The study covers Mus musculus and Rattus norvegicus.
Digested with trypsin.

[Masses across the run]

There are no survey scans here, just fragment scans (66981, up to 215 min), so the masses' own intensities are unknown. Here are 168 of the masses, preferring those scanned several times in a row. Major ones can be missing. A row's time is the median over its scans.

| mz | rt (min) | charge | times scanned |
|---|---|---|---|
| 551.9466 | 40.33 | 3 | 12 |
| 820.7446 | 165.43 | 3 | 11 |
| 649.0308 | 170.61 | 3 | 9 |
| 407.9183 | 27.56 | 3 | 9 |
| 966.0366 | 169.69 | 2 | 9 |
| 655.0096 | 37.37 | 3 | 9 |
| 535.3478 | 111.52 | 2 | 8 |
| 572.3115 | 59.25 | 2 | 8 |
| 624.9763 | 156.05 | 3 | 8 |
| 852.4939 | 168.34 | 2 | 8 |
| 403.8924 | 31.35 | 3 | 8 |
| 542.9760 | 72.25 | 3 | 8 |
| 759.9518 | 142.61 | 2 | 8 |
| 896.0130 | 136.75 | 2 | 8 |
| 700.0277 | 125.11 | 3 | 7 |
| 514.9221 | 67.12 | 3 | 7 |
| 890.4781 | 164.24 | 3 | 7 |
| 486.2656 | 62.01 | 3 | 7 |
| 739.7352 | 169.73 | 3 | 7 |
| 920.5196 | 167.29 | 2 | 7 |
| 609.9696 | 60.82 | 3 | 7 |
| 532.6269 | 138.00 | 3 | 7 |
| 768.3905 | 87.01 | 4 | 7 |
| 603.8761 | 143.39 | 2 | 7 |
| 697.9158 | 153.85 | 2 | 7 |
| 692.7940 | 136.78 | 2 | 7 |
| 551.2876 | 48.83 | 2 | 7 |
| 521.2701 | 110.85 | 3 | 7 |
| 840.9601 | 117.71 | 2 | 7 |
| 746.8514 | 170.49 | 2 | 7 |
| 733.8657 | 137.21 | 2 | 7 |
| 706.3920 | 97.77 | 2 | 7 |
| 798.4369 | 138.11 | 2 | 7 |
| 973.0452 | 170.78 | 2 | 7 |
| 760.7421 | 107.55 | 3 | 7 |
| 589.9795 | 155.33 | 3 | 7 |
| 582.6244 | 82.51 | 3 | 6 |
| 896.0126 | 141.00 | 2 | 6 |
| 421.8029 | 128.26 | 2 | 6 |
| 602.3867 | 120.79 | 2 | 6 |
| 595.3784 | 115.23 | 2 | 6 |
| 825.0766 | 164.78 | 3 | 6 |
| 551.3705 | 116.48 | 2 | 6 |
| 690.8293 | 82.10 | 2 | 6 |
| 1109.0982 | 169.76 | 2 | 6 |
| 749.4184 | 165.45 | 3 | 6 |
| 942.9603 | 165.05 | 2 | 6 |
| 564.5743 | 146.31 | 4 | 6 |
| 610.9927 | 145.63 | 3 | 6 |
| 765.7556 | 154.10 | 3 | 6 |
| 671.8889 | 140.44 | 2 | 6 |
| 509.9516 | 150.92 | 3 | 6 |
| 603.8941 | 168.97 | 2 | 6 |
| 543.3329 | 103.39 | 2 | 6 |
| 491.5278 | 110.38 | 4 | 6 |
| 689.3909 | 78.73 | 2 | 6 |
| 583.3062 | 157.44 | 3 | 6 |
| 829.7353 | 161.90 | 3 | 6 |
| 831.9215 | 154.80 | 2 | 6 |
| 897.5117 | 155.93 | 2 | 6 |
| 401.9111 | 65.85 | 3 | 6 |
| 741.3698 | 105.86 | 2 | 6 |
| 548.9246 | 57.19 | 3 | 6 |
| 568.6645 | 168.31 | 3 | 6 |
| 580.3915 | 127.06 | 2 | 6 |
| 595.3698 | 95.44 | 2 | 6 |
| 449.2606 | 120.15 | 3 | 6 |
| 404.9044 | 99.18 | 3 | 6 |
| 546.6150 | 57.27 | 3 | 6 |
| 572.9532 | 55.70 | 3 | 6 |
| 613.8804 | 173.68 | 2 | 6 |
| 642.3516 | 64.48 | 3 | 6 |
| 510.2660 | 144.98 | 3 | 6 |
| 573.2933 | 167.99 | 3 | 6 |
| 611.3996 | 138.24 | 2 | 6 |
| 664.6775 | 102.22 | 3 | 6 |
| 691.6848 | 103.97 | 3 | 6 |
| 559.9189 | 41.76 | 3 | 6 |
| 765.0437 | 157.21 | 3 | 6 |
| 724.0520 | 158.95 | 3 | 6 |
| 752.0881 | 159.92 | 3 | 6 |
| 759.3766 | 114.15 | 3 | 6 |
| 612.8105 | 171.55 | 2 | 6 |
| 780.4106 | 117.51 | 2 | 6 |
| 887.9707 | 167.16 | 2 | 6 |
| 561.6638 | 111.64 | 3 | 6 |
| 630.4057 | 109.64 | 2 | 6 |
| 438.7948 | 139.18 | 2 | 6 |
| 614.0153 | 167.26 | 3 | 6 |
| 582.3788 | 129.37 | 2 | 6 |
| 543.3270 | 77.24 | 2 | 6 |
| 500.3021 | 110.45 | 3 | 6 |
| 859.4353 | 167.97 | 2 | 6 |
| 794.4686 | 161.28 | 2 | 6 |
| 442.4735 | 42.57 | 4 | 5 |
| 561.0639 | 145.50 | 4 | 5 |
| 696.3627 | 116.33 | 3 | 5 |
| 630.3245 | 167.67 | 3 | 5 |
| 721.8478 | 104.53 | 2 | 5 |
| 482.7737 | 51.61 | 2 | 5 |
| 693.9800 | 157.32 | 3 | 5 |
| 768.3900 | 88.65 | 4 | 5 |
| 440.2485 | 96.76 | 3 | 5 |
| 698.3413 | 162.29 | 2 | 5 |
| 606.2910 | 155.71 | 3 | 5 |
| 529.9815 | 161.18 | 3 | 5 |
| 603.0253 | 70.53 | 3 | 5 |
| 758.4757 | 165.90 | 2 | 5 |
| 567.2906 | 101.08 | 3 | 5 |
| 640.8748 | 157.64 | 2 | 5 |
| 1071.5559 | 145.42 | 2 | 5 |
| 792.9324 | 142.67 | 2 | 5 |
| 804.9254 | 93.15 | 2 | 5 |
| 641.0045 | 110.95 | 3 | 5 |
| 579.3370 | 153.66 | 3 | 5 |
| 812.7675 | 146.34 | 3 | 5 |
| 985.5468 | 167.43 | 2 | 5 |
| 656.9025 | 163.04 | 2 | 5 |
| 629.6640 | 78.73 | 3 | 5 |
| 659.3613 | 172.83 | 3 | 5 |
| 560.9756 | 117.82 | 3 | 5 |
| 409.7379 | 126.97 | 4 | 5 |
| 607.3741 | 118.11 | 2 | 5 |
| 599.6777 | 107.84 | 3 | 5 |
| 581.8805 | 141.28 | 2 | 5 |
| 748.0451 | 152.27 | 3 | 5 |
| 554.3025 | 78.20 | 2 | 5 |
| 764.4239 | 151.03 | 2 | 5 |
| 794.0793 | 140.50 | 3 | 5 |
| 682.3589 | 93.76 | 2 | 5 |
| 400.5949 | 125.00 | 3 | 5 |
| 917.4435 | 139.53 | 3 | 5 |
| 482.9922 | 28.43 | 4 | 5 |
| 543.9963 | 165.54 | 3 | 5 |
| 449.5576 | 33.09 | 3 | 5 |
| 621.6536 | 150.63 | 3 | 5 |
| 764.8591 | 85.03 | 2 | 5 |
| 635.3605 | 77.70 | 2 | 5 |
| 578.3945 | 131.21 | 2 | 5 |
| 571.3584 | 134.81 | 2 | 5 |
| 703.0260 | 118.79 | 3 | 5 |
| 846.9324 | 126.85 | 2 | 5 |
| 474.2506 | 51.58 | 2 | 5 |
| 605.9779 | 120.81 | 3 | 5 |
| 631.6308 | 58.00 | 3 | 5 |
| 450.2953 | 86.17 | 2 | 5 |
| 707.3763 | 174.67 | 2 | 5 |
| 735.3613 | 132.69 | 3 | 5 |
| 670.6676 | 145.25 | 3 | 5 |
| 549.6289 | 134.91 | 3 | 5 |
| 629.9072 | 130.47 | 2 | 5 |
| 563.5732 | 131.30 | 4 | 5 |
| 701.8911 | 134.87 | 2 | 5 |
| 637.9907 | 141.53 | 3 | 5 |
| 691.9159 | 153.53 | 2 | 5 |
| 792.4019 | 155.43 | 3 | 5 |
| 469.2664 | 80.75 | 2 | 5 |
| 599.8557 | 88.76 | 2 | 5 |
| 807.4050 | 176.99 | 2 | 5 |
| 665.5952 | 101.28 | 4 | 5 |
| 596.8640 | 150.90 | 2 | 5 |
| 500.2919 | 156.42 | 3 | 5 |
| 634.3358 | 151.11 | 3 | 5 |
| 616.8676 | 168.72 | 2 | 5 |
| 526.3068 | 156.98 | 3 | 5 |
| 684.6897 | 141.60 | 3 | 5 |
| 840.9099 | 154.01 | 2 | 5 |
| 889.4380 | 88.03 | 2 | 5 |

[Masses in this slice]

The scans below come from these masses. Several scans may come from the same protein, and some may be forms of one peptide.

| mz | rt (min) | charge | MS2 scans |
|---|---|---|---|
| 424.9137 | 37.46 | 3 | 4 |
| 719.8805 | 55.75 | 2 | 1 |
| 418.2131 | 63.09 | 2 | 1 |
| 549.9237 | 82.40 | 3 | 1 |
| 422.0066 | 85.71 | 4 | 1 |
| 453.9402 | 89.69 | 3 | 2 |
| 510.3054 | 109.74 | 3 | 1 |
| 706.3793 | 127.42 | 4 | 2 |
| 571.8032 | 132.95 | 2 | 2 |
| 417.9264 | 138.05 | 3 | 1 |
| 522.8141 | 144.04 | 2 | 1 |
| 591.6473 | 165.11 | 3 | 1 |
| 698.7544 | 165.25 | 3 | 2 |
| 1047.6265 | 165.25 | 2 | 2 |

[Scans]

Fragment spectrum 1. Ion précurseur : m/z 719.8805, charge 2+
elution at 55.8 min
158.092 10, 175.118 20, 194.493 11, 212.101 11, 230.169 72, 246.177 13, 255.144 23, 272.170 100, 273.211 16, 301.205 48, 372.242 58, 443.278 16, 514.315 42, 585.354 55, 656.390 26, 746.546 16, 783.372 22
Shortlist:
#1 [+229.1629]-AAAAAAPGGGGGEPR - confident, 99%
Interpreted peaks: 175.118 (y1); 272.170 (y2); 783.372 (y9); 301.205 (b1); 372.242 (b2); 443.278 (b3); 514.315 (b4); 585.354 (b5); 656.390 (b6); 158.092 (y1-17); 255.144 (y2-17); 273.211 (a1); 212.101 (int PGG); 230.169 (whole tag)

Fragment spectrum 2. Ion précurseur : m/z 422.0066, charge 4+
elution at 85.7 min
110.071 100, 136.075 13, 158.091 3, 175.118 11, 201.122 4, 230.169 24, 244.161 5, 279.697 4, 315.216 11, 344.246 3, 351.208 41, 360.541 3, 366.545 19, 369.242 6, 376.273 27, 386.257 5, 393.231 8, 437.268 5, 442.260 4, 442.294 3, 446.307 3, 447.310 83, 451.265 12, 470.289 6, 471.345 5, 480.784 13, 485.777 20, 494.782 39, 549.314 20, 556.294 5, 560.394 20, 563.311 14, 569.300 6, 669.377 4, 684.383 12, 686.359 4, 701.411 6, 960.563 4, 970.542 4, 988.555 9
Shortlist:
#1 [+229.1629]-RTVDLSSHLAK[+229.1629] - confident, 99%
Interpreted peaks: 376.273 (y1); 447.310 (y2); 560.394 (y3); 244.161 (b2^2); 701.411 (b4); 351.208 (b4^2); 451.265 (b6^2); 988.555 (b7); 494.782 (b7^2); 563.311 (b8^2); 470.289 (b2-17); 684.383 (b4-17); 442.260 (b6-18^2); 970.542 (b7-18); 485.777 (b7-18^2); 960.563 (a7); 201.122 (int TV); 110.071 (imm H); 230.169 (whole tag)

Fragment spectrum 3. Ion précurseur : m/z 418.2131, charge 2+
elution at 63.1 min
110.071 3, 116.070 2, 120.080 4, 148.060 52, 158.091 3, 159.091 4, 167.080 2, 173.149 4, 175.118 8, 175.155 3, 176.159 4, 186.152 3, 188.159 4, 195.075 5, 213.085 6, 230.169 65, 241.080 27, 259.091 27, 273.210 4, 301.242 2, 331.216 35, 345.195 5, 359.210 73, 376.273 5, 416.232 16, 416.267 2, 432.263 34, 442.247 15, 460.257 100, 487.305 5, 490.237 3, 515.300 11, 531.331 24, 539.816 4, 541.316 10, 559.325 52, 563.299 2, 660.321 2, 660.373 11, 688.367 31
Shortlist: no confident match

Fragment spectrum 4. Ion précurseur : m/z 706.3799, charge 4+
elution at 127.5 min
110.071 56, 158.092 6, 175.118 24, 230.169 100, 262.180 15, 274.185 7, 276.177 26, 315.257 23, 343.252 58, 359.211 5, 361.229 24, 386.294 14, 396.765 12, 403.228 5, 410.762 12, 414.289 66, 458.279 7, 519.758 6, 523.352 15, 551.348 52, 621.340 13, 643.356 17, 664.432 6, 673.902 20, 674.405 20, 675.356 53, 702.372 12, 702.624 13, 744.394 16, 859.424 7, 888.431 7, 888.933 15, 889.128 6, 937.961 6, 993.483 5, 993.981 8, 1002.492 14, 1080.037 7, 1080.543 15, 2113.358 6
Shortlist:
#1 [+229.1629]-LAHLGVQVK[+229.1629]GEDEEDNNLEVR - confident, 99%
Interpreted peaks: 175.118 (y1); 274.185 (y2); 403.228 (y3); 744.394 (y6); 859.424 (y7); 888.431 (y13^2); 937.961 (y14^2); 1080.037 (y17^2); 343.252 (b1); 414.289 (b2); 551.348 (b3); 276.177 (b3^2); 664.432 (b4); 361.229 (b5^2); 410.762 (b6^2); 158.092 (y1-17); 993.483 (y15-17^2); 315.257 (a1); 386.294 (a2); 523.352 (a3); 110.071 (imm H); 230.169 (whole tag); 993.981 (y15-17^2+i); 1080.543 (y17^2+i)

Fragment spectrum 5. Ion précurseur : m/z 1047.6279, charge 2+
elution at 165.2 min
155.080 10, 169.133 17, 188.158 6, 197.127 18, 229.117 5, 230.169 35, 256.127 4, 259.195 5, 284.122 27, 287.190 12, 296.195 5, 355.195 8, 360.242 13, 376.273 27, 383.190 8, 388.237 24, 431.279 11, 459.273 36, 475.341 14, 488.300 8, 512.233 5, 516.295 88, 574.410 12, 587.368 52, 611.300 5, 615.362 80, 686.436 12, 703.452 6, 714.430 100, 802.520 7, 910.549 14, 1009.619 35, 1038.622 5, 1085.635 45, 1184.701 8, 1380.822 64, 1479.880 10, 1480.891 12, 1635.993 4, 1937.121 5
Shortlist:
#1 [+229.1629]-GTAGVVPVVPGEVEVVK[+229.1629] - confident, 99%
Interpreted peaks: 376.273 (y1); 475.341 (y2); 574.410 (y3); 703.452 (y4); 802.520 (y5); 1085.635 (y8); 1184.701 (y9); 1380.822 (y11); 1479.880 (y12); 287.190 (b1); 388.237 (b2); 459.273 (b3); 516.295 (b4); 615.362 (b5); 714.430 (b6); 910.549 (b8); 1009.619 (b9); 259.195 (a1); 360.242 (a2); 431.279 (a3); 488.300 (a4); 587.368 (a5); 686.436 (a6); 1038.622 (parent-18^2); 155.080 (int PG); 169.133 (int VP-28); 197.127 (int VP); 229.117 (int EV); 284.122 (int PGE); 296.195 (int VVP); 383.190 (int VPGE); 512.233 (int PGEVE); 611.300 (int PGEVEV); 230.169 (whole tag); 1480.891 (y12+i)

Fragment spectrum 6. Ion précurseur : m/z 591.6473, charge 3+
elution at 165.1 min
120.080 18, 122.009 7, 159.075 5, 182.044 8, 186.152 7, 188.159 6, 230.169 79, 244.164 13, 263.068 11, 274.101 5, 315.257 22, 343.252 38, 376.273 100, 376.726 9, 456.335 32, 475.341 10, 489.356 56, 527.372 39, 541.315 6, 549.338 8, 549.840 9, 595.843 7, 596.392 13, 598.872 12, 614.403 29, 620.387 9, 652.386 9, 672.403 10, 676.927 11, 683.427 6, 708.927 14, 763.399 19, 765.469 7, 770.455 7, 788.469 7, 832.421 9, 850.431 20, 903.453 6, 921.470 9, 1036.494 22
Shortlist:
#1 [+229.1629]-LLASC[+45.9877]SADM[+15.9949]TIK[+229.1629] - confident, 99%
Interpreted peaks: 376.273 (y1); 489.356 (y2); 343.252 (b1); 456.335 (b2); 527.372 (b3); 614.403 (b4); 763.399 (b5); 850.431 (b6); 921.470 (b7); 1036.494 (b8); 788.469 (y5-64); 596.392 (b4-18); 832.421 (b6-18); 903.453 (b7-18); 315.257 (a1); 159.075 (int AS); 263.068 (int DM[+15.9949]); 274.101 (int SAD); 230.169 (whole tag)

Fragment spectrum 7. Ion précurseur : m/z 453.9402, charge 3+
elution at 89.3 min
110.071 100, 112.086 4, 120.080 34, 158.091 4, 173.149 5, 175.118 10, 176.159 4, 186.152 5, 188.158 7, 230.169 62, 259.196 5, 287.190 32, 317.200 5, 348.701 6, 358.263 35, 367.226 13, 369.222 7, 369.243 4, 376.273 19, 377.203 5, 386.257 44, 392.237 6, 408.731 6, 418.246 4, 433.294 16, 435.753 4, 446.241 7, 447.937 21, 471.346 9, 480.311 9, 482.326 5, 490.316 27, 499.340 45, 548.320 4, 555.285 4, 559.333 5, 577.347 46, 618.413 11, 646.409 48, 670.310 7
Shortlist:
#1 [+229.1629]-GVLFHSGGK[+229.1629] - confident, 99%
Interpreted peaks: 376.273 (y1); 433.294 (y2); 490.316 (y3); 577.347 (y4); 287.190 (b1); 386.257 (b2); 499.340 (b3); 646.409 (b4); 392.237 (b5^2); 435.753 (b6^2); 559.333 (y4-18); 348.701 (y5-18^2); 259.196 (a1); 358.263 (a2); 471.346 (a3); 618.413 (a4); 447.937 (parent-18^3); 110.071 (imm H); 120.080 (imm F); 230.169 (whole tag)

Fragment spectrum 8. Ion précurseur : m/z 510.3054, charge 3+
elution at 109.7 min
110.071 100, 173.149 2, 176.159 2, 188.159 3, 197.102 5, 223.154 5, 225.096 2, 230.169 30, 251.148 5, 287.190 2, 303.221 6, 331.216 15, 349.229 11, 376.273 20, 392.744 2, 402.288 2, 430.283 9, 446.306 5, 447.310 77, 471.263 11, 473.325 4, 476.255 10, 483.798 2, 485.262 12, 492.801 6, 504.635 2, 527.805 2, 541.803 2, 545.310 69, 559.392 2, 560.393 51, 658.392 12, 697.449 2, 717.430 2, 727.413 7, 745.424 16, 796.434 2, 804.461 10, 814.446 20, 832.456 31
Against scan 2, this peptide measures about 156.10 Da lighter. Recurring here: that scan's y1, y2 and y3. Shifted by that mass, divided by the ion's charge: scan 2's b4 to 545.310 (b3 here), b7 to 832.456 (b6 here), b8^2 to 485.262 (b7^2 here).
Shortlist:
#1 [+229.1629]-TVDLSSHLAK[+229.1629] - confident, 99%
Interpreted peaks: 376.273 (y1); 447.310 (y2); 560.393 (y3); 697.449 (y4); 349.229 (y4^2); 392.744 (y5^2); 492.801 (y7^2); 331.216 (b1); 430.283 (b2); 545.310 (b3); 658.392 (b4); 745.424 (b5); 832.456 (b6); 485.262 (b7^2); 541.803 (b8^2); 483.798 (y7-18^2); 727.413 (b5-18); 814.446 (b6-18); 476.255 (b7-18^2); 303.221 (a1); 402.288 (a2); 717.430 (a5); 804.461 (a6); 197.102 (int SH-28); 223.154 (int HL-28); 225.096 (int SH); 251.148 (int HL); 110.071 (imm H); 230.169 (whole tag)

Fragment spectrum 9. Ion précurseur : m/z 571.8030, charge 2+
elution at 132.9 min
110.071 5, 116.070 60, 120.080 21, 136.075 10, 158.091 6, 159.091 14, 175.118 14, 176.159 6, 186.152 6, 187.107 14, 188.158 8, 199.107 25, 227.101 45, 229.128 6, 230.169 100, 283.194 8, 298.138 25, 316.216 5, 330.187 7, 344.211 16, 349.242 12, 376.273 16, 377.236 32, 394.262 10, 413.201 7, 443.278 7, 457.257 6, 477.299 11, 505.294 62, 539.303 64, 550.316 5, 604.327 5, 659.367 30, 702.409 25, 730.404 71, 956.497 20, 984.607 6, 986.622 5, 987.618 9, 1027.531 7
Shortlist:
#1 [+229.1629]-FQPGAPEAP - confident, 99%
Interpreted peaks: 116.070 (y1); 187.107 (y2); 413.201 (y4); 377.236 (b1); 505.294 (b2); 659.367 (b4); 730.404 (b5); 956.497 (b7); 1027.531 (b8); 298.138 (y3-18); 349.242 (a1); 477.299 (a2); 702.409 (a5); 199.107 (int PE-28); 227.101 (int PE); 120.080 (imm F); 230.169 (whole tag)

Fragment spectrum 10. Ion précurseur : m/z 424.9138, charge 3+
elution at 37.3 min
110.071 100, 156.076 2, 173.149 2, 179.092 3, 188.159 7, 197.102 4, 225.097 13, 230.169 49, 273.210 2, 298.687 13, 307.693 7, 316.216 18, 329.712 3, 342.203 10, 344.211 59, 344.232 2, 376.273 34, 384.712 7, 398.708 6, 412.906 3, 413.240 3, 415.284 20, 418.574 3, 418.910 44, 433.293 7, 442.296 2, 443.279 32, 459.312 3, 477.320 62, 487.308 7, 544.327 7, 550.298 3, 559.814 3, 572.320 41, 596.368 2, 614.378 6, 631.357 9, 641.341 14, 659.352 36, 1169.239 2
Shortlist:
#1 [+229.1629]-NVESHTK[+229.1629] - confident, 99%
Interpreted peaks: 376.273 (y1); 477.320 (y2); 614.378 (y3); 307.693 (y3^2); 344.211 (b1); 443.279 (b2); 572.320 (b3); 659.352 (b4); 398.708 (b5^2); 459.312 (y2-18); 596.368 (y3-18); 298.687 (y3-18^2); 342.203 (y4-18^2); 641.341 (b4-18); 316.216 (a1); 415.284 (a2); 544.327 (a3); 631.357 (a4); 418.910 (parent-18^3); 197.102 (int SH-28); 225.097 (int SH); 110.071 (imm H); 230.169 (whole tag)

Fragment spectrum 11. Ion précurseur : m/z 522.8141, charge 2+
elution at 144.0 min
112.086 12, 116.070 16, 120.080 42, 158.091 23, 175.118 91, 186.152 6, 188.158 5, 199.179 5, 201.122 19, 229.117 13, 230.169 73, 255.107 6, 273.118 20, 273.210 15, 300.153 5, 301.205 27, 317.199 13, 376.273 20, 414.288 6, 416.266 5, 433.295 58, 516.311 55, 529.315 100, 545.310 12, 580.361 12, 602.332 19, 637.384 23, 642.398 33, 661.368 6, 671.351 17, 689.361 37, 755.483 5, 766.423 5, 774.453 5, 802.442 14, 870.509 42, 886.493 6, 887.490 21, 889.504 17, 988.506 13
Shortlist:
#1 [+229.1629]-ALDLLDR - likely, 80%
Interpreted peaks: 175.118 (y1); 516.311 (y4); 301.205 (b1); 414.288 (b2); 529.315 (b3); 642.398 (b4); 755.483 (b5); 870.509 (b6); 158.091 (y1-17); 273.118 (y2-17); 273.210 (a1); 201.122 (int LD-28); 229.117 (int LD); 112.086 (imm R-17); 230.169 (whole tag)

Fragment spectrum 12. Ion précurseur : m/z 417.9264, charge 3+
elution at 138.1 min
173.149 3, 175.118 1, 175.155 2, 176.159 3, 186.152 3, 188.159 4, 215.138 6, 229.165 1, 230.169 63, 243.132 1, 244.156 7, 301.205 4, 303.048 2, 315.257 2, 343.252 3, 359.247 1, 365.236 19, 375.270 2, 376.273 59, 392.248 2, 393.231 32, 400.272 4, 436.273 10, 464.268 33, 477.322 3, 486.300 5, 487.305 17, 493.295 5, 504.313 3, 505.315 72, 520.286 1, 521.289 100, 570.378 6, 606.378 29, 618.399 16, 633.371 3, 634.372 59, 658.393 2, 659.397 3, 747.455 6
Shortlist:
#1 [+229.1629]-YAGLLEK[+229.1629] - confident, 99%
Interpreted peaks: 376.273 (y1); 505.315 (y2); 618.399 (y3); 393.231 (b1); 464.268 (b2); 521.289 (b3); 634.372 (b4); 747.455 (b5); 359.247 (y1-17); 487.305 (y2-18); 244.156 (y2-18^2); 365.236 (a1); 436.273 (a2); 493.295 (a3); 606.378 (a4); 215.138 (int LE-28); 243.132 (int LE); 230.169 (whole tag)

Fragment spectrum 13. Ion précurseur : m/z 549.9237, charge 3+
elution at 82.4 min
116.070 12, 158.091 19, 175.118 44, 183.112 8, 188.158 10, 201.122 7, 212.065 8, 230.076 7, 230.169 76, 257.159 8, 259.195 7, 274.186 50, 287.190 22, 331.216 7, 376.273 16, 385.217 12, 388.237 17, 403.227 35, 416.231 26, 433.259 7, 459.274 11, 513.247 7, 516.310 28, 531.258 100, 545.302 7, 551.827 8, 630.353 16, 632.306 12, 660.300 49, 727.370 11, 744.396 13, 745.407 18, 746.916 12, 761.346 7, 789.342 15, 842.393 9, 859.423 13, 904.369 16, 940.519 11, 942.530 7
Relative to scan 4, the neutral mass is about 1174.74 Da lighter. Shared peaks include scan 4's y1, y2, y3, y6 and y7.
Shortlist:
#1 [+229.1629]-GEDEEDNNLEVR - confident, 99%
Interpreted peaks: 175.118 (y1); 274.186 (y2); 403.227 (y3); 516.310 (y4); 630.353 (y5); 744.396 (y6); 859.423 (y7); 287.190 (b1); 416.231 (b2); 531.258 (b3); 660.300 (b4); 789.342 (b5); 904.369 (b6); 158.091 (y1-17); 257.159 (y2-17); 385.217 (y3-18); 727.370 (y6-17); 842.393 (y7-17); 513.247 (b3-18); 259.195 (a1); 388.237 (a2); 632.306 (a4); 761.346 (a5); 230.076 (int DN); 230.169 (whole tag)

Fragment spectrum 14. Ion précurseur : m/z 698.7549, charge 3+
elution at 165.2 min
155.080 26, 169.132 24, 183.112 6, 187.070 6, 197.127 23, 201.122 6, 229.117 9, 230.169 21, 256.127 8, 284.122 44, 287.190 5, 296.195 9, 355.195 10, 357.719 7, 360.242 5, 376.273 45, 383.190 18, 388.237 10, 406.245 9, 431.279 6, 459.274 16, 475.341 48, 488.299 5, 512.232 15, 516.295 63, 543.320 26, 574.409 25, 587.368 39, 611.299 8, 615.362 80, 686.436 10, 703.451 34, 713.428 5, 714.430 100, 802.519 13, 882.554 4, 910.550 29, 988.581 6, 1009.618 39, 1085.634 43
Same neutral mass as scan 5, at another charge and at about the same time. Recurring here: scan 5's b8, b9, y1, y2, y3, y4, y5 and y8.
Shortlist:
#1 [+229.1629]-GTAGVVPVVPGEVEVVK[+229.1629] - confident, 99%
Interpreted peaks: 376.273 (y1); 475.341 (y2); 574.409 (y3); 703.451 (y4); 802.519 (y5); 988.581 (y7); 1085.634 (y8); 543.320 (y8^2); 287.190 (b1); 388.237 (b2); 459.274 (b3); 516.295 (b4); 615.362 (b5); 714.430 (b6); 910.550 (b8); 1009.618 (b9); 360.242 (a2); 431.279 (a3); 488.299 (a4); 587.368 (a5); 686.436 (a6); 882.554 (a8); 155.080 (int PG); 169.132 (int VP-28); 187.070 (int GE); 197.127 (int VP); 201.122 (int EV-28); 229.117 (int EV); 284.122 (int PGE); 296.195 (int VVP); 383.190 (int VPGE); 512.232 (int PGEVE); 611.299 (int PGEVEV); 230.169 (whole tag)

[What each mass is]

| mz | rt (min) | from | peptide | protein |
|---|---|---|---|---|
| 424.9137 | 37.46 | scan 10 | [+229.1629]-NVESHTK[+229.1629] | Rpn1 |
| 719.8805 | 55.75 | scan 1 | [+229.1629]-AAAAAAPGGGGGEPR | Mapk3 |
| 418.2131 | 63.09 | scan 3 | unlabelled | - |
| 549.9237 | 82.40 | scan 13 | [+229.1629]-GEDEEDNNLEVR | Rpn1 |
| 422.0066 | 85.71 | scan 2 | [+229.1629]-RTVDLSSHLAK[+229.1629] | Rpn1 |
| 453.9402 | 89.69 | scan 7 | [+229.1629]-GVLFHSGGK[+229.1629] | Pafah1b1 |
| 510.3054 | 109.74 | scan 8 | [+229.1629]-TVDLSSHLAK[+229.1629] | Rpn1 |
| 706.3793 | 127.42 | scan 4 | [+229.1629]-LAHLGVQVK[+229.1629]GEDEEDNNLEVR | Rpn1 |
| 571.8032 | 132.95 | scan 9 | [+229.1629]-FQPGAPEAP | Mapk3 |
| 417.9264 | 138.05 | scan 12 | [+229.1629]-YAGLLEK[+229.1629] | Pafah1b1 |
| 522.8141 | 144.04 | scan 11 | [+229.1629]-ALDLLDR (uncertain) | Mapk3 (or a close relative), if the peptide is right |
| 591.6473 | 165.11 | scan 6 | [+229.1629]-LLASC[+45.9877]SADM[+15.9949]TIK[+229.1629] | Pafah1b1 |
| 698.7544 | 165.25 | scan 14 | [+229.1629]-GTAGVVPVVPGEVEVVK[+229.1629] | Mapk3 |
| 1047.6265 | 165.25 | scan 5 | [+229.1629]-GTAGVVPVVPGEVEVVK[+229.1629] | Mapk3 |

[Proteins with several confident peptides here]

- Scans 1, 5, 9 and 14: 3 peptides of Mitogen-activated protein kinase 3 (Mapk3, P21708, Rattus norvegicus). These scans cover residues 2-33 and 372-380 of its 380 residues. Scan 11 may belong here too.
- Scans 2, 4, 8, 10 and 13: 5 peptides of Dolichyl-diphosphooligosaccharide--protein glycosyltransferase subunit 1 (Rpn1, P07153, Rattus norvegicus). These scans cover residues 36-46, 79-99 and 179-185 of its 605 residues.
- Scans 6, 7 and 12: 3 peptides of Platelet-activating factor acetylhydrolase IB subunit alpha (Pafah1b1, P63004, Rattus norvegicus). These scans cover residues 47-53, 164-175 and 343-351 of its 410 residues.